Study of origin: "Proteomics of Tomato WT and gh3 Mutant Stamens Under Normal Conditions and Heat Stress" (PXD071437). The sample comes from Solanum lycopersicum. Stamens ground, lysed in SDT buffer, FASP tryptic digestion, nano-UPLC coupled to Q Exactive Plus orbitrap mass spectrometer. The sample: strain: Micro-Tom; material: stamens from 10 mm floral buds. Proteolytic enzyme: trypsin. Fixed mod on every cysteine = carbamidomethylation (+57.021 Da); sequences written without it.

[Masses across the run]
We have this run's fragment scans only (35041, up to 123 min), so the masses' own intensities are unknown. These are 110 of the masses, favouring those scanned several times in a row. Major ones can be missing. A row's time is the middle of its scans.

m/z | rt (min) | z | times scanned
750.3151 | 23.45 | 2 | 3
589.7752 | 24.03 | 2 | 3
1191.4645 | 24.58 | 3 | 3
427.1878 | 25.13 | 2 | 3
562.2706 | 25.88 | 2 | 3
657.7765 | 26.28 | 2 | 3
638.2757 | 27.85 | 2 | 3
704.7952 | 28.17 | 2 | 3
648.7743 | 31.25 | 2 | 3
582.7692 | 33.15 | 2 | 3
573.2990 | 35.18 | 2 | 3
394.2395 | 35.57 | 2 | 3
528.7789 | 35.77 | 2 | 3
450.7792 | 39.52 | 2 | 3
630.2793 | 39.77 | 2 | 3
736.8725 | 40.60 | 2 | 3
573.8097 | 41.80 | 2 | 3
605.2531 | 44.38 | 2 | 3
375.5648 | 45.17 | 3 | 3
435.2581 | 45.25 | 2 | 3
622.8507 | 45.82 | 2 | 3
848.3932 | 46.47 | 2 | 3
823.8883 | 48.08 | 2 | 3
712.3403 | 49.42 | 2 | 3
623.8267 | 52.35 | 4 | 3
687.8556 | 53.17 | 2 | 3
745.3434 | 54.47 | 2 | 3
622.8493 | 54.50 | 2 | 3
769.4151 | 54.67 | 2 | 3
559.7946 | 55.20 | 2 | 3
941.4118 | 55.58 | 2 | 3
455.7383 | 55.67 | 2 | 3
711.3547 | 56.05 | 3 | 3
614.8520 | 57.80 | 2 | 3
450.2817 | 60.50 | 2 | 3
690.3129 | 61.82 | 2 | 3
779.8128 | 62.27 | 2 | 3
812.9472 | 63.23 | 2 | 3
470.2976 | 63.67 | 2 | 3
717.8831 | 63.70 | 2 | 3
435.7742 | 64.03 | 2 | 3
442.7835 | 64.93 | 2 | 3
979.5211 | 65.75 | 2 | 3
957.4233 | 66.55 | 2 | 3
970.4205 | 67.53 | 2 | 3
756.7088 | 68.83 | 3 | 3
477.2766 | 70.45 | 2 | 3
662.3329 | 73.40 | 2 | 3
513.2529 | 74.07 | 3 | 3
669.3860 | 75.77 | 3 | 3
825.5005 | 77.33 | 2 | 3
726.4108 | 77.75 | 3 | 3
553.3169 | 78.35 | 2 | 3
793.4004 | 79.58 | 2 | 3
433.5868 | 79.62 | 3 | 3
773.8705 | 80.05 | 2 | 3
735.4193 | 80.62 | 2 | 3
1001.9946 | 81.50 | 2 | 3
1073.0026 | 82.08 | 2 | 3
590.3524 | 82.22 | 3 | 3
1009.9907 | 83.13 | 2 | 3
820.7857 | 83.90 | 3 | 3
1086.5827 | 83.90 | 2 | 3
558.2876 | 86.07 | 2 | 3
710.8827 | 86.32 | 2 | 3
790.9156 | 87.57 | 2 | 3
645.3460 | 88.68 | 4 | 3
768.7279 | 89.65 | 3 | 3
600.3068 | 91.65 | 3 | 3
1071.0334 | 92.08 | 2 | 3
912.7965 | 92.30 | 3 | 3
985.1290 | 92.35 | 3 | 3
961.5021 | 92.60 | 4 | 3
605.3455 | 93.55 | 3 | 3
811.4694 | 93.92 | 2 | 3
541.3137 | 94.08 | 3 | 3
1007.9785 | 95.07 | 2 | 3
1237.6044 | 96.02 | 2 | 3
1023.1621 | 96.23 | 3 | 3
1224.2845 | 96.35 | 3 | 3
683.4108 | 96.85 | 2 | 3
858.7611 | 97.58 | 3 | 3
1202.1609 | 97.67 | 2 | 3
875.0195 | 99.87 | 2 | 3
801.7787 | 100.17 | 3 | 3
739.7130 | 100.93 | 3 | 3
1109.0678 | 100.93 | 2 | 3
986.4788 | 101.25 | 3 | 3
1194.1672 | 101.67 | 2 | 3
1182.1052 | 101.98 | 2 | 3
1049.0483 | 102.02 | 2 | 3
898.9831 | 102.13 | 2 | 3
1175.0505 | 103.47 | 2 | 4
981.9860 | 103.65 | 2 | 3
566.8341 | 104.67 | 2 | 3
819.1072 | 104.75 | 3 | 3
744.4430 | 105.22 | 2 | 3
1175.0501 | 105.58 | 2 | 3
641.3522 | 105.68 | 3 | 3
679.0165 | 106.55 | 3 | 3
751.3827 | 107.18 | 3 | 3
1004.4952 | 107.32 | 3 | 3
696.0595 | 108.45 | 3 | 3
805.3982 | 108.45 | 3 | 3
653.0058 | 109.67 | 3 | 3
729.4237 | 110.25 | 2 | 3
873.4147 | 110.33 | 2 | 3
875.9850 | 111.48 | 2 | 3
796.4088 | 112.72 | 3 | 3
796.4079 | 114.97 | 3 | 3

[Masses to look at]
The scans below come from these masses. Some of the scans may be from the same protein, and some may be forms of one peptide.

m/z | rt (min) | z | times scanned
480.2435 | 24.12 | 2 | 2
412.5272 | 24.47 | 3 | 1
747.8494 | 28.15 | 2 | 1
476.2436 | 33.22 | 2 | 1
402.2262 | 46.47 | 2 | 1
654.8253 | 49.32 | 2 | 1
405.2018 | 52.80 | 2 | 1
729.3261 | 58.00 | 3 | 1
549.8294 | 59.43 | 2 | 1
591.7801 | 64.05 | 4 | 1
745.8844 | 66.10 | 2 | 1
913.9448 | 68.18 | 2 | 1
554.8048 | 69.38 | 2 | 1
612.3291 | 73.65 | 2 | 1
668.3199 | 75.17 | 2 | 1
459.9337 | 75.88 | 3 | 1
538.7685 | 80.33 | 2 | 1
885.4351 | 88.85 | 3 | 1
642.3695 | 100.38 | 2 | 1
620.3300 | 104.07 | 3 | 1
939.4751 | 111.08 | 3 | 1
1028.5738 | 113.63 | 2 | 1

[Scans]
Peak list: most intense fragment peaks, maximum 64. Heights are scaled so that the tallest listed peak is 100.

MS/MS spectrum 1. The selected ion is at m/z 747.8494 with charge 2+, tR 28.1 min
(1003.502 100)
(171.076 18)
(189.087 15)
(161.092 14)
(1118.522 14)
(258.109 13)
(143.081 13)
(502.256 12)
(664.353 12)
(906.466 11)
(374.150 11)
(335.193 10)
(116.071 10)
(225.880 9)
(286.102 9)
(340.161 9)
Ion assignments: 335.193 y(3)+, 664.353 y(6)+, 906.466 y(8)+, 1003.502 y(9)+, 502.256 y(9)++, 1118.522 y(10)+, 189.087 b(2)+, 171.076 b(2)-H2O+, 258.109 b(3)-H2O+, 161.092 a(2)+, 340.161 internal PNQ
Peptide call: TSSTDPNQTLDSTK
Posterior probability: 90%
Also possible: n/a

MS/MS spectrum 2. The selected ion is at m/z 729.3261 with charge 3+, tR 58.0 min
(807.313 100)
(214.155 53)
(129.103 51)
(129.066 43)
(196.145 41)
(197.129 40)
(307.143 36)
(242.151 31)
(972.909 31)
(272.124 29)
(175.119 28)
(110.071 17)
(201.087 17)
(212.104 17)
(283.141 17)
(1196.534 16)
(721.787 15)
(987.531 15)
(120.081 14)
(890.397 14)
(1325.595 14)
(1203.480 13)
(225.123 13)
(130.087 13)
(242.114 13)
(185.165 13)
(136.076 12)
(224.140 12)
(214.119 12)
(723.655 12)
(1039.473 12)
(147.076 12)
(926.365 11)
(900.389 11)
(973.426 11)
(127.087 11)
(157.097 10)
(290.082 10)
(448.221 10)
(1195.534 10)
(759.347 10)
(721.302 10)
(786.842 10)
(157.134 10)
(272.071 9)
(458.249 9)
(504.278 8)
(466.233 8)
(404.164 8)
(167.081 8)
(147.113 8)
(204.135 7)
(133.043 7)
Ion assignments: 147.113 y(1)+, 307.143 y(2)+, 807.313 y(6)+, 404.164 y(6)++, 1203.480 y(9)+, 786.842 y(12)++, 972.909 y(16)++, 242.151 b(2)+, 129.103 y(1)-H2O+, 130.087 y(1)-NH3+, 926.365 y(7)-H2O+, 721.302 y(11)-H2O++, 721.787 y(11)-NH3++, 224.140 b(2)-H2O+, 225.123 b(2)-NH3+, 466.233 b(5)-NH3+, 214.155 a(2)+, 723.655 prec-NH3+++, 242.114 internal GPS, 272.071 internal EC-H2O, 290.082 internal EC, 110.071 H immonium, 133.043 C(cam) immonium
Peptide call: QLGPSMIQQMQHPCNECK
Posterior probability: 90%
Also possible: n/a

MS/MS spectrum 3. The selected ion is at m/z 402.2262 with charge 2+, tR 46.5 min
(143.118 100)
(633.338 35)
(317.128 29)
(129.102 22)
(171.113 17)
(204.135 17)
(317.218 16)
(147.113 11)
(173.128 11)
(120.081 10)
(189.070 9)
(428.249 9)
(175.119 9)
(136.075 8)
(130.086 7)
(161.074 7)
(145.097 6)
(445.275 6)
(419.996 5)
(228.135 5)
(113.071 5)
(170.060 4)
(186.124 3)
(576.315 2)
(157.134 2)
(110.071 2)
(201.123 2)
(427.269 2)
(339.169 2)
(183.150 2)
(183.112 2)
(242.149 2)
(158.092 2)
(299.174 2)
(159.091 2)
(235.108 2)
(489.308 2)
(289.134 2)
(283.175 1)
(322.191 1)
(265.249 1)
Ion assignments: 147.113 y(1)+, 204.135 y(2)+, 317.218 y(3)+, 445.275 y(4)+, 576.315 y(5)+, 633.338 y(6)+, 171.113 b(2)+, 228.135 b(3)+, 129.102 y(1)-H2O+, 130.086 y(1)-NH3+, 186.124 y(2)-H2O+, 427.269 y(4)-H2O+, 428.249 y(4)-NH3+, 143.118 a(2)+, 161.074 internal GM-CO, 189.070 internal GM, 242.149 internal QL, 299.174 internal QLG, 317.128 internal GMQ
Peptide call: GLGMQLGK
Posterior probability: 99%
Also possible: n/a

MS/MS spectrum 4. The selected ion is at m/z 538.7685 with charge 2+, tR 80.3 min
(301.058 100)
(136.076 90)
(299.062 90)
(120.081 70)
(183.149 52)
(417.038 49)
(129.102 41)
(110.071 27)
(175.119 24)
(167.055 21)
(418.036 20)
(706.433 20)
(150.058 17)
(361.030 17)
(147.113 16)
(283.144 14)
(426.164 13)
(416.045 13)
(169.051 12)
Ion assignments: -
Peptide call: unidentified

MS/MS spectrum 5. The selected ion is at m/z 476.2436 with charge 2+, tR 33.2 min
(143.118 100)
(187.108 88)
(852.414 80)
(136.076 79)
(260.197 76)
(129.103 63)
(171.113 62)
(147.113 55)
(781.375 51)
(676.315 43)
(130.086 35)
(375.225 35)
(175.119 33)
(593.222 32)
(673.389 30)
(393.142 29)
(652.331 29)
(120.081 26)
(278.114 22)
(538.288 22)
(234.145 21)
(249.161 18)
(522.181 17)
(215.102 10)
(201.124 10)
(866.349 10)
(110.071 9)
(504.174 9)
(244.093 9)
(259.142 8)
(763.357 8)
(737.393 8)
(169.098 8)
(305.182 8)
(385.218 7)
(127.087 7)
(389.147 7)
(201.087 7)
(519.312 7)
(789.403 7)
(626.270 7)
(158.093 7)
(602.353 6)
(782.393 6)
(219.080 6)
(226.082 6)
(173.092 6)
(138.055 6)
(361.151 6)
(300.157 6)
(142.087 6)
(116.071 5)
Ion assignments: 147.113 y(1)+, 260.197 y(2)+, 375.225 y(3)+, 538.288 y(4)+, 652.331 y(5)+, 781.375 y(6)+, 852.414 y(7)+, 171.113 b(2)+, 300.157 b(3)+, 129.103 y(1)-H2O+, 130.086 y(1)-NH3+, 763.357 y(6)-H2O+, 143.118 a(2)+, 173.092 internal AE-CO, 201.087 internal AE, 226.082 internal EN-H2O, 244.093 internal EN, 278.114 internal NY, 393.142 internal NYD, 522.181 internal ENYD, 136.076 Y immonium
Peptide call: VAENYDIK
Posterior probability: 99%
Also possible: n/a

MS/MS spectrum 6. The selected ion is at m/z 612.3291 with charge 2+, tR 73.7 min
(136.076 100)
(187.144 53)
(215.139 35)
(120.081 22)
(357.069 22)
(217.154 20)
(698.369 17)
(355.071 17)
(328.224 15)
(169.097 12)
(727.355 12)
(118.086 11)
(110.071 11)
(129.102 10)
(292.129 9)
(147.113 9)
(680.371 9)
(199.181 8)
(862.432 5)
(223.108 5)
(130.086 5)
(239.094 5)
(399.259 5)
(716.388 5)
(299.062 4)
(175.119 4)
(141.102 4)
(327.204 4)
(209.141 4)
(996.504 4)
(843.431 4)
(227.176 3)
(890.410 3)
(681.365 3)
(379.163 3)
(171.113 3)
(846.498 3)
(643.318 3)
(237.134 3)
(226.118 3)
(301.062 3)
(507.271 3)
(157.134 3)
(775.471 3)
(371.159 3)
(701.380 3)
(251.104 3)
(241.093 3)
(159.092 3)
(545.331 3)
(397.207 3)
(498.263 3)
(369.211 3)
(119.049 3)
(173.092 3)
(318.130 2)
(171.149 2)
Ion assignments: 118.086 y(1)+, 217.154 y(2)+, 215.139 b(2)+, 328.224 b(3)+, 399.259 b(4)+, 716.388 b(7)+, 327.204 y(3)-H2O+, 698.369 b(7)-H2O+, 187.144 a(2)+, 173.092 internal AT, 199.181 internal LL-CO, 223.108 internal SY-CO, 227.176 internal LL, 251.104 internal SY, 292.129 internal YQ, 318.130 internal TES, 379.163 internal SYQ, 136.076 Y immonium
Peptide call: TLLATESYQVV
Posterior probability: 99%
Also possible: n/a

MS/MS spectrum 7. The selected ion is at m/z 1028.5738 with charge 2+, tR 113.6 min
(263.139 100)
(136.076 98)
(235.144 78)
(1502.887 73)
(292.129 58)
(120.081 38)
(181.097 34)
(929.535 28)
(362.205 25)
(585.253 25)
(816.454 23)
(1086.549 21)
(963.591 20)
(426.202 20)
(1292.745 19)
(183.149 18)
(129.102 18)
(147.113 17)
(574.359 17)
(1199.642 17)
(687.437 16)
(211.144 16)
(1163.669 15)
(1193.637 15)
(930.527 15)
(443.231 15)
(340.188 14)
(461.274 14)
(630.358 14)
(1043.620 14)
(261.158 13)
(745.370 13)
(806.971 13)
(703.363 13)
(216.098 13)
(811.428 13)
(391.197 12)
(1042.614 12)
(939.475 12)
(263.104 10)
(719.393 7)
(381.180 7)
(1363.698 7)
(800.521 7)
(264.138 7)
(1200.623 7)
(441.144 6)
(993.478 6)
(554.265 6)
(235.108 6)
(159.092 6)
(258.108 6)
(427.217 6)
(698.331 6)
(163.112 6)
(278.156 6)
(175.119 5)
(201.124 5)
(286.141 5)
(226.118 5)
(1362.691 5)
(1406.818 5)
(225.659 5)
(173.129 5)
Ion assignments: 147.113 y(1)+, 261.158 y(2)+, 362.205 y(3)+, 461.274 y(4)+, 574.359 y(5)+, 687.437 y(6)+, 800.521 y(7)+, 963.591 y(8)+, 1292.745 y(11)+, 1502.887 y(13)+, 263.139 b(2)+, 426.202 b(3)+, 554.265 b(4)+, 129.102 y(1)-H2O+, 806.971 y(14)-H2O++, 235.144 a(2)+, 173.129 internal SL-CO, 183.149 internal PI-CO, 201.124 internal SL, 211.144 internal PI, 216.098 internal TN, 226.118 internal QP, 292.129 internal YQ, 340.188 internal PIE, 391.197 internal VYQ, 427.217 internal PIES, 703.363 internal PIESLY, 136.076 Y immonium
Peptide call: YVYQPIESLYLLLVTNK
Posterior probability: 99%
Also possible: n/a

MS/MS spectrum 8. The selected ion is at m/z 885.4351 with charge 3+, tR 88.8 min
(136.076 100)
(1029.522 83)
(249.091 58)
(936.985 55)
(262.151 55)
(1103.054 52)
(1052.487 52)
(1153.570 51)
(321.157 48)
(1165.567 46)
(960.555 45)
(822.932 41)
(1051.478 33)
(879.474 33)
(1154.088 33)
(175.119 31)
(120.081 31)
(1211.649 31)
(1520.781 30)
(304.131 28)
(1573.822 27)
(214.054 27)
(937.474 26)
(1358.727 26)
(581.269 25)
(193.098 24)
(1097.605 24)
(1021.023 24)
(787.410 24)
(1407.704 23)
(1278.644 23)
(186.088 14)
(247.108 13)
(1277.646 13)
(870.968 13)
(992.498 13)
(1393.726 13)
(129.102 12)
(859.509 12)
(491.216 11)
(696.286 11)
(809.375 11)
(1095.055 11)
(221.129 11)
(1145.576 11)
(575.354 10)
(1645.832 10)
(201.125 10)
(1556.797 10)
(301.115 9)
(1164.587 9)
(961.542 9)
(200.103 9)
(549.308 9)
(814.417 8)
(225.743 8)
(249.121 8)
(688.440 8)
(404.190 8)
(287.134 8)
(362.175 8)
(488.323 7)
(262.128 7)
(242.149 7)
Ion assignments: 175.119 y(1)+, 262.151 y(2)+, 488.323 y(4)+, 575.354 y(5)+, 688.440 y(6)+, 859.509 y(8)+, 960.555 y(9)+, 1097.605 y(10)+, 549.308 y(10)++, 1211.649 y(11)+, 1358.727 y(12)+, 1573.822 y(14)+, 787.410 y(14)++, 822.932 y(15)++, 879.474 y(16)++, 936.985 y(17)++, 1029.522 y(19)++, 1103.054 y(20)++, 1153.570 y(21)++, 186.088 b(3)+, 1556.797 y(14)-NH3+, 814.417 y(15)-NH3++, 870.968 y(16)-NH3++, 992.498 y(18)-NH3++, 1021.023 y(19)-NH3++, 201.125 internal LS, 287.134 internal ASQ, 301.115 internal GQD, 120.081 F immonium, 136.076 Y immonium
Peptide call: GAGYTFGQDIASQFNHTNGLSLISR
Posterior probability: 99%
Also possible: n/a

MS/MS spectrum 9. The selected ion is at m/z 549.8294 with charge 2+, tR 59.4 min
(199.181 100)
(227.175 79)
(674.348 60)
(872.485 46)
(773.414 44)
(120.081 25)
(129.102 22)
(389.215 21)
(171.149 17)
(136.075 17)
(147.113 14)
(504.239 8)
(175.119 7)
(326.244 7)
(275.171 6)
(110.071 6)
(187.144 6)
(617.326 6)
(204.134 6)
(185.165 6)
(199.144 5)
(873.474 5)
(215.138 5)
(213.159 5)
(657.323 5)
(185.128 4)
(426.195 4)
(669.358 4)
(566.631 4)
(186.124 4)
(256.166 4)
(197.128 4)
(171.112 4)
Ion assignments: 147.113 y(1)+, 204.134 y(2)+, 275.171 y(3)+, 389.215 y(4)+, 504.239 y(5)+, 617.326 y(6)+, 674.348 y(7)+, 773.414 y(8)+, 872.485 y(9)+, 227.175 b(2)+, 326.244 b(3)+, 129.102 y(1)-H2O+, 186.124 y(2)-H2O+, 657.323 y(7)-NH3+, 199.181 a(2)+, 171.112 internal GL, 171.149 internal VV-CO, 185.165 internal IV-CO, 199.144 internal VV, 213.159 internal IV, 256.166 internal VVG
Peptide call: IIVVGLDNAGK
Posterior probability: 99%
Also possible: n/a

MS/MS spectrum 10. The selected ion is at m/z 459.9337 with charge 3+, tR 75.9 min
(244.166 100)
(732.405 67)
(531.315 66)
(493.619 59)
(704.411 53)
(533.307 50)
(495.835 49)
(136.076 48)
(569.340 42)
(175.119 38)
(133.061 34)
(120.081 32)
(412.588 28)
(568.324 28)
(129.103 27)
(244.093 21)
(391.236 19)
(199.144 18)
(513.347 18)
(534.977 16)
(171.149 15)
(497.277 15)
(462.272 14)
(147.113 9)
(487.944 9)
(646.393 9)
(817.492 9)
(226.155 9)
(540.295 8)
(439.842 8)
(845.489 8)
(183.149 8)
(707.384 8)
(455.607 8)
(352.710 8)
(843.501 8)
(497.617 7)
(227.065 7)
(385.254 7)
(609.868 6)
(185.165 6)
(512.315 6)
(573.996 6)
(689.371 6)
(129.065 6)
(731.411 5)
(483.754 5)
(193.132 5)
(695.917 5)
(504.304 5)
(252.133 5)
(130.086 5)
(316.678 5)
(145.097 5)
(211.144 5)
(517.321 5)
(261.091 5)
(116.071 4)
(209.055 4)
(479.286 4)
Ion assignments: 147.113 y(1)+, 244.166 y(2)+, 391.236 y(3)+, 462.272 y(4)+, 533.307 y(5)+, 646.393 y(6)+, 512.315 b(4)+, 569.340 b(5)+, 732.405 b(6)+, 845.489 b(7)+, 129.103 y(1)-H2O+, 130.086 y(1)-NH3+, 226.155 y(2)-H2O+, 704.411 a(6)+, 817.492 a(7)+, 120.081 F immonium, 136.076 Y immonium
Peptide call: IRIEGYLAAFPK
Posterior probability: 99%
Also possible: n/a

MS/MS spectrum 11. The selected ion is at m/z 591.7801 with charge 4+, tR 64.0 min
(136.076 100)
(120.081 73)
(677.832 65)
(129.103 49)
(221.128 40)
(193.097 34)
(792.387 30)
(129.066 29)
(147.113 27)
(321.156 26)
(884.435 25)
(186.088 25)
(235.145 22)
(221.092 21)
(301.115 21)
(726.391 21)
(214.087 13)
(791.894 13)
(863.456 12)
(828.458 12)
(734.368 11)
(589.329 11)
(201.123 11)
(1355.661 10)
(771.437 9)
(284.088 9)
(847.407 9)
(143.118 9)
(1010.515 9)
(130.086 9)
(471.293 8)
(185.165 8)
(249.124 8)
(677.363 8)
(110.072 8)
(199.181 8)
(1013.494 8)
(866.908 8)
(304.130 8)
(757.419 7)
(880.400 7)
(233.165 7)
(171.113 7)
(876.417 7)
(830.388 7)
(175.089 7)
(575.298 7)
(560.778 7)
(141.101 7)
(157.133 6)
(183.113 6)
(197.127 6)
Ion assignments: 147.113 y(1)+, 589.329 y(5)+, 726.391 y(6)+, 863.456 y(7)+, 1010.515 y(8)+, 677.832 y(11)++, 734.368 y(12)++, 791.894 y(13)++, 884.435 y(15)++, 129.066 b(2)+, 186.088 b(3)+, 129.103 y(1)-H2O+, 130.086 y(1)-NH3+, 560.778 y(9)-H2O++, 847.407 y(14)-NH3++, 183.113 internal IS-H2O, 193.097 internal GY-CO, 201.123 internal IS, 221.092 internal GY, 221.128 internal TF-CO, 249.124 internal TF, 301.115 internal GQD, 110.072 H immonium, 120.081 F immonium, 136.076 Y immonium
Peptide call: GAGYTFGQDISEQFHHTNNLK
Posterior probability: 99%
Also possible: n/a

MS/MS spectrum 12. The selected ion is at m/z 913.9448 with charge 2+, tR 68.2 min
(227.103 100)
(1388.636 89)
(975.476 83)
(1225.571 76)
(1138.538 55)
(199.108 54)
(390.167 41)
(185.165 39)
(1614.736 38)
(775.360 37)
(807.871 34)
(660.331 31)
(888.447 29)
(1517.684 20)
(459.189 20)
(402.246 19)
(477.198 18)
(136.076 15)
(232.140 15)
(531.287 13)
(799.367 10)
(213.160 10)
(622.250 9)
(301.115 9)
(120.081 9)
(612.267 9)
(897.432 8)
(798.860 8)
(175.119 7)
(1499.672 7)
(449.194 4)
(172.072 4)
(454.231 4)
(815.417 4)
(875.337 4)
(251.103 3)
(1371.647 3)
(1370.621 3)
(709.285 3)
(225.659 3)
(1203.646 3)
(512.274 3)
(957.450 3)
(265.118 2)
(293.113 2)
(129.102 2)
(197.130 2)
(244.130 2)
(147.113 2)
Ion assignments: 175.119 y(1)+, 232.140 y(2)+, 402.246 y(4)+, 531.287 y(5)+, 660.331 y(6)+, 775.360 y(7)+, 888.447 y(8)+, 975.476 y(9)+, 1138.538 y(10)+, 1225.571 y(11)+, 1388.636 y(12)+, 1517.684 y(13)+, 1614.736 y(14)+, 807.871 y(14)++, 213.160 b(2)+, 1370.621 y(12)-H2O+, 1499.672 y(13)-H2O+, 798.860 y(14)-H2O++, 185.165 a(2)+, 197.130 internal VP, 199.108 internal PE-CO, 227.103 internal PE, 251.103 internal YS, 265.118 internal EY-CO, 293.113 internal EY, 390.167 internal PEY, 477.198 internal PEYS, 136.076 Y immonium, 799.367 y(14)-H2O++ isotope
Peptide call: LVPEYSYSLDEEGIGR
Posterior probability: 99%
Also possible: n/a

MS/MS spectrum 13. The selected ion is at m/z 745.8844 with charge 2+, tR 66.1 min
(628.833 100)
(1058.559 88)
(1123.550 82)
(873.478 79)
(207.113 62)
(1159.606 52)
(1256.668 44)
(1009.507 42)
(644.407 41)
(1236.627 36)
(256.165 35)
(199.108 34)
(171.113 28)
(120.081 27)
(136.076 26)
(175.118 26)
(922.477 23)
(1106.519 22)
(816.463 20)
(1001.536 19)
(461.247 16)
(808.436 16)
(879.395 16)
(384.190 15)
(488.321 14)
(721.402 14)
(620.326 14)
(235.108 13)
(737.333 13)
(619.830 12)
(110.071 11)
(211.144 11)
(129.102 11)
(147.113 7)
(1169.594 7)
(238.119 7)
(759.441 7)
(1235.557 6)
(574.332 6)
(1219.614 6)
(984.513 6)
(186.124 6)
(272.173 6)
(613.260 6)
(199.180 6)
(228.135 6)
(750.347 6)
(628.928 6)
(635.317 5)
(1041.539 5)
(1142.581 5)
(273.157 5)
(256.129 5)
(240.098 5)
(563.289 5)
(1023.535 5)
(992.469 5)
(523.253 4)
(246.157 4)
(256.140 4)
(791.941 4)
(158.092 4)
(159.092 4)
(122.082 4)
Ion assignments: 175.118 y(1)+, 488.321 y(4)+, 644.407 y(6)+, 759.441 y(7)+, 816.463 y(8)+, 873.478 y(9)+, 1001.536 y(10)+, 1058.559 y(11)+, 1159.606 y(12)+, 1256.668 y(13)+, 628.833 y(13)++, 235.108 b(2)+, 158.092 y(1)-NH3+, 984.513 y(10)-NH3+, 1041.539 y(11)-NH3+, 1142.581 y(12)-NH3+, 619.830 y(13)-H2O++, 620.326 y(13)-NH3++, 207.113 a(2)+, 171.113 internal PT-CO, 199.108 internal PT, 238.119 internal PTG-H2O, 256.129 internal PTG, 384.190 internal PTGQ, 120.081 F immonium
Peptide call: SFPTGQGGDGVSLLR
Posterior probability: 99%
Also possible: n/a

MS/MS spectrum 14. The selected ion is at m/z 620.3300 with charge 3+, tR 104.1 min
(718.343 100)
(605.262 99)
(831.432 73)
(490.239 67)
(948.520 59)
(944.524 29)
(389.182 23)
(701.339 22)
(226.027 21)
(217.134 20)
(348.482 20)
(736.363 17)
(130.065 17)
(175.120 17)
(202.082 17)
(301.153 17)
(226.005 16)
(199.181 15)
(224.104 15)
Ion assignments: 175.120 y(1)+, 490.239 y(4)+, 605.262 y(5)+, 718.343 y(6)+, 831.432 y(7)+, 944.524 y(8)+, 202.082 b(2)+, 301.153 b(3)+
Peptide call: NSVLEWSVLLIDNSNR
Posterior probability: 90%
Also possible: n/a

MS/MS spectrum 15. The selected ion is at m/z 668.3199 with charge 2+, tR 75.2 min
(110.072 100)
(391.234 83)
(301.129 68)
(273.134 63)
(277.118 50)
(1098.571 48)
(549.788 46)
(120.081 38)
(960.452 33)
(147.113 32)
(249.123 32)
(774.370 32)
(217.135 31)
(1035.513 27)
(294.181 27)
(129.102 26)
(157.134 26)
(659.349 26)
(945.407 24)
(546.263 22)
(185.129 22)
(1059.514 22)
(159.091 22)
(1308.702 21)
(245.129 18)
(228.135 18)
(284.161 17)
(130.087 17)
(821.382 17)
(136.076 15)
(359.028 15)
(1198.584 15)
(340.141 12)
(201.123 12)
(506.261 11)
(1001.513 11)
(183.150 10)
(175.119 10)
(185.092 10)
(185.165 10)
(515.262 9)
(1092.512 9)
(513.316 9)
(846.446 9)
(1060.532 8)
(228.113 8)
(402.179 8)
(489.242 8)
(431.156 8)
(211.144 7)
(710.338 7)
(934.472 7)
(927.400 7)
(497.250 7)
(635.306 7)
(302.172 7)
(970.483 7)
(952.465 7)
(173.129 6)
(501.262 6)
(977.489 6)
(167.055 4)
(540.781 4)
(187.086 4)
Ion assignments: 175.119 y(1)+, 489.242 y(4)+, 546.263 y(5)+, 659.349 y(6)+, 774.370 y(7)+, 960.452 y(8)+, 1059.514 y(9)+, 277.118 b(2)+, 249.123 a(2)+, 228.135 internal LGG, 120.081 F immonium, 159.091 W immonium
Peptide call: FEVWDLGGQER
Posterior probability: 99%
Also possible: n/a

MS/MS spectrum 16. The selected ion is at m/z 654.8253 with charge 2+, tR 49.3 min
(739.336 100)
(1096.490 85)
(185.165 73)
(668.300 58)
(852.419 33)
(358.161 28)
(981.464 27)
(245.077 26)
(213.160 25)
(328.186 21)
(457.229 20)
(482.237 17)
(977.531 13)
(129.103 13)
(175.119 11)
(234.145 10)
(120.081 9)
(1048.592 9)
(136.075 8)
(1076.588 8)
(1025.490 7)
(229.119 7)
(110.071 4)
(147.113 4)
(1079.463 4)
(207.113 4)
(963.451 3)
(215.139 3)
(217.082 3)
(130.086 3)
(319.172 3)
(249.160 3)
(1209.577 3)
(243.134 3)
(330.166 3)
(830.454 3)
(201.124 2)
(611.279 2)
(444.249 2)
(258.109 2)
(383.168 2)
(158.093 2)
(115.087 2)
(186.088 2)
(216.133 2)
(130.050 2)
Ion assignments: 175.119 y(1)+, 319.172 y(3)+, 482.237 y(4)+, 611.279 y(5)+, 668.300 y(6)+, 739.336 y(7)+, 852.419 y(8)+, 981.464 y(9)+, 1096.490 y(10)+, 1209.577 y(11)+, 213.160 b(2)+, 328.186 b(3)+, 457.229 b(4)+, 158.093 y(1)-NH3+, 963.451 y(9)-H2O+, 1079.463 y(10)-NH3+, 185.165 a(2)+, 201.124 internal ID-CO, 215.139 internal EI-CO, 217.082 internal DE-CO, 229.119 internal ID, 243.134 internal EI, 245.077 internal DE, 258.109 internal AGE, 358.161 internal IDE, 136.075 Y immonium
Peptide call: VIDEIAGEYSGR
Posterior probability: 99%
Also possible: n/a

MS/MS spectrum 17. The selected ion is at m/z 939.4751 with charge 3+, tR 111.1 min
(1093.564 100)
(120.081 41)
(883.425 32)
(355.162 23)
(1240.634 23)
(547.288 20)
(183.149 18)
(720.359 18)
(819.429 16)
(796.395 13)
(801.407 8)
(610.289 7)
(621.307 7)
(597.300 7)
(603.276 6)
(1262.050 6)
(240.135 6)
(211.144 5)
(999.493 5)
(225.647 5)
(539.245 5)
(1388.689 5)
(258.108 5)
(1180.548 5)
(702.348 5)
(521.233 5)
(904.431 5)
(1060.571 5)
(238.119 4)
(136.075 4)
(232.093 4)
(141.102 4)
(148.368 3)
Ion assignments: 597.300 y(5)+, 796.395 y(7)+, 883.425 y(8)+, 1093.564 y(10)+, 547.288 y(10)++, 1240.634 y(11)+, 232.093 b(3)+, 720.359 b(7)+, 819.429 b(8)+, 603.276 b(6)-H2O+, 702.348 b(7)-H2O+, 801.407 b(8)-H2O+, 183.149 internal PI-CO, 211.144 internal PI, 240.135 internal PAA, 258.108 internal AAD, 355.162 internal PAAD, 539.245 internal PAADPS, 120.081 F immonium
Peptide call: SGSLEFVVPAADPSAFFPISAQFTSSR at M+1
Posterior probability: 90%
Also possible: n/a

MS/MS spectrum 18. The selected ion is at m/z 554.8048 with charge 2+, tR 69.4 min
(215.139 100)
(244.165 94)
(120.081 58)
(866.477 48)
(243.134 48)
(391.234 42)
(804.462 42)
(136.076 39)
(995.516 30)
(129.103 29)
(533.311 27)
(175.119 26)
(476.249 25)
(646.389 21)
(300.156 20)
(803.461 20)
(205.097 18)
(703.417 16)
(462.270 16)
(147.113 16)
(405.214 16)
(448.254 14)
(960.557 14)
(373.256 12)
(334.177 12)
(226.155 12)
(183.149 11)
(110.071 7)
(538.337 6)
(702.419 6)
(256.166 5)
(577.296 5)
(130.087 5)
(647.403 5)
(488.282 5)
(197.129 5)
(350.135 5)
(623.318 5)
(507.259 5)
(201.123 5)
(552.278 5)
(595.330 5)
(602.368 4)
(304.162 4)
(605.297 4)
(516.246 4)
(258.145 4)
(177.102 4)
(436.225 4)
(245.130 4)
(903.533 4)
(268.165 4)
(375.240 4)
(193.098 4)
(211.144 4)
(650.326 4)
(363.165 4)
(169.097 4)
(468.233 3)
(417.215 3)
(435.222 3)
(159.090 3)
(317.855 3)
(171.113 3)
Compared with scan 10, this peptide measures about 269.18 Da lighter. Shared peaks include scan 10's y(1)+, y(2)+, y(3)+, y(4)+, y(5)+ and y(6)+. Moved by the same mass: scan 10's b(4)+ to 243.134 (b(2)+ here), b(5)+ to 300.156 (b(3)+ here).
Ion assignments: 147.113 y(1)+, 244.165 y(2)+, 391.234 y(3)+, 462.270 y(4)+, 533.311 y(5)+, 646.389 y(6)+, 866.477 y(8)+, 995.516 y(9)+, 243.134 b(2)+, 300.156 b(3)+, 129.103 y(1)-H2O+, 130.087 y(1)-NH3+, 226.155 y(2)-H2O+, 215.139 a(2)+, 245.130 internal FP, 256.166 internal LAA, 334.177 internal GYL, 350.135 internal EGY, 405.214 internal GYLA, 120.081 F immonium, 136.076 Y immonium
Peptide call: IEGYLAAFPK
Posterior probability: 99%
Also possible: n/a

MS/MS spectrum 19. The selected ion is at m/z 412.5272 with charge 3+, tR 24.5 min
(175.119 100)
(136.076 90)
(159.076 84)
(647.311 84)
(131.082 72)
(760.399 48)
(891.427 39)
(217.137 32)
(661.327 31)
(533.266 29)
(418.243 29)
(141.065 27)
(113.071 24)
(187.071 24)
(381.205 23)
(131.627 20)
Ion assignments: 175.119 y(1)+, 418.243 y(3)+, 533.266 y(4)+, 647.311 y(5)+, 760.399 y(6)+, 891.427 y(7)+, 159.076 b(2)+, 141.065 b(2)-H2O+, 131.082 a(2)+, 187.071 internal GE
Peptide call: GTGEMINDKDR
Posterior probability: 99%
Also possible: n/a

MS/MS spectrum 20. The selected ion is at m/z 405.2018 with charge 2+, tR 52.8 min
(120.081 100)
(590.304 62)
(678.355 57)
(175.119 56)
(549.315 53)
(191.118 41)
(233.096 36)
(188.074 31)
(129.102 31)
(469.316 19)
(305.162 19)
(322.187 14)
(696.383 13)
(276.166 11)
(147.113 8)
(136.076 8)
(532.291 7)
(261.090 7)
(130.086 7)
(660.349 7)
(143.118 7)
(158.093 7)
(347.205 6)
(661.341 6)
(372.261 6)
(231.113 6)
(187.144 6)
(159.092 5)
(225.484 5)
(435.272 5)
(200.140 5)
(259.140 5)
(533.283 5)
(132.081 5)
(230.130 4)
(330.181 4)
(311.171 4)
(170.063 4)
Ion assignments: -
Peptide call: no peptide assigned

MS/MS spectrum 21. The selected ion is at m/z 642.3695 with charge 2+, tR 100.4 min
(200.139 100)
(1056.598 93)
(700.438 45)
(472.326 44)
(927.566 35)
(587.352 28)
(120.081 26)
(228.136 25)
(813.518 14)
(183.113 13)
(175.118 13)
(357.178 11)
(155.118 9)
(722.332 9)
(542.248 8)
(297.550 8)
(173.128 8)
Ion assignments: 175.118 y(1)+, 472.326 y(4)+, 587.352 y(5)+, 700.438 y(6)+, 813.518 y(7)+, 927.566 y(8)+, 1056.598 y(9)+, 228.136 b(2)+, 357.178 b(3)+, 200.139 a(2)+
Peptide call: NIENLIDIIAR
Posterior probability: 99%
Also possible: n/a

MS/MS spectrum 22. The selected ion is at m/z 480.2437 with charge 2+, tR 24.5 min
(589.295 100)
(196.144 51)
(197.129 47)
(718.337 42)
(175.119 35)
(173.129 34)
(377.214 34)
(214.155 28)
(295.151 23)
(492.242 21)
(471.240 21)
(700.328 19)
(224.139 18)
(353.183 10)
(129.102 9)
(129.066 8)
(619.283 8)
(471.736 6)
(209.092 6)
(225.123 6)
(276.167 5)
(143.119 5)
Ion assignments: 175.119 y(1)+, 276.167 y(2)+, 377.214 y(3)+, 492.242 y(4)+, 589.295 y(5)+, 295.151 y(5)++, 718.337 y(6)+, 700.328 y(6)-H2O+, 224.139 b(2)-H2O+, 225.123 b(2)-NH3+, 353.183 b(3)-H2O+, 214.155 a(2)+, 471.240 prec-H2O++
Peptide call: QIEPDTTR
Posterior probability: 99%
Also possible: n/a

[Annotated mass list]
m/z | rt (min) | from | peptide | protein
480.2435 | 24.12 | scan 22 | QIEPDTTR | PP2Ac1
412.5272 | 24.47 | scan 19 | GTGEMINDKDR | Uncharacterized protein (A0A3Q7HHC2)
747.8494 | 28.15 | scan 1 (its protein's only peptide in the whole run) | TSSTDPNQTLDSTK | Hexosyltransferase (A0A3Q7G069) (rests on one peptide)
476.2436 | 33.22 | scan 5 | VAENYDIK | Thioredoxin domain-containing protein (A0A3Q7ESL4)
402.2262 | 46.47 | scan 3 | GLGMQLGK | Coatomer subunit delta (A0A3Q7EQ78)
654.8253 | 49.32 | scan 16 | VIDEIAGEYSGR | Thioredoxin domain-containing protein (A0A3Q7ESL4)
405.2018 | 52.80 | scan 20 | no label | -
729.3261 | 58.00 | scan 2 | QLGPSMIQQMQHPCNECK | Uncharacterized protein (A0A3Q7HHC2)
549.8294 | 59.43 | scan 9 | IIVVGLDNAGK | ADP-ribosylation factor-like protein 5 (A0A3Q7FEU3)
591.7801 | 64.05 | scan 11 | GAGYTFGQDISEQFHHTNNLK | a variant or close relative of PP2Ac1
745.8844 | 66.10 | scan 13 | SFPTGQGGDGVSLLR | Coatomer subunit delta (A0A3Q7EQ78)
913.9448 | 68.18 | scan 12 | LVPEYSYSLDEEGIGR | Coatomer subunit delta (A0A3Q7EQ78)
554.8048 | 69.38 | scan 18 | IEGYLAAFPK | Coatomer subunit delta (A0A3Q7EQ78)
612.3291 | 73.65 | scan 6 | TLLATESYQVV | Coatomer subunit delta (A0A3Q7EQ78)
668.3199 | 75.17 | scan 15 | FEVWDLGGQER | ADP-ribosylation factor-like protein 5 (A0A3Q7FEU3)
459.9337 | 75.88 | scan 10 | IRIEGYLAAFPK | Coatomer subunit delta (A0A3Q7EQ78)
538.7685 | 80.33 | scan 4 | no label | -
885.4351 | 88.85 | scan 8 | GAGYTFGQDIASQFNHTNGLSLISR | PP2Ac1
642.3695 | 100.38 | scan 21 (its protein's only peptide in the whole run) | NIENLIDIIAR | [phosphatase 2A protein]-leucine-carboxy methyltransferase (A0A3Q7EJT4) (rests on one peptide)
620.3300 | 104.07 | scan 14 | NSVLEWSVLLIDNSNR | Coatomer subunit delta (A0A3Q7EQ78)
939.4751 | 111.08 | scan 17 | SGSLEFVVPAADPSAFFPISAQFTSSR at M+1 | Coatomer subunit delta (A0A3Q7EQ78)
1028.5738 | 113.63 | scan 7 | YVYQPIESLYLLLVTNK | Coatomer subunit delta (A0A3Q7EQ78)

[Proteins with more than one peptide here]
- Scans 2 and 19: 2 peptides of Uncharacterized protein (LOC101248484, A0A3Q7HHC2). These scans cover residues 179-207 of its 419 residues.
- Scans 3, 6, 7, 10, 12, 13, 14, 17 and 18: 9 peptides of Coatomer subunit delta (LOC101266270, A0A3Q7EQ78). These scans cover residues 27-38, 56-72, 89-104, 240-247, 365-379, 450-492 and 517-527 of its 527 residues.
- Scans 5 and 16: 2 peptides of Thioredoxin domain-containing protein (LOC101262362, A0A3Q7ESL4). These scans cover residues 112-123 and 137-144 of its 180 residues.
- Scans 8, 11 and 22: 3 peptides of Serine/threonine-protein phosphatase (PP2Ac1, A0A3Q7H5C1) or of its close relatives.
- Scans 9 and 15: 2 peptides of ADP-ribosylation factor-like protein 5 (LOC101257439, A0A3Q7FEU3). These scans cover residues 20-30 and 63-73 of its 183 residues.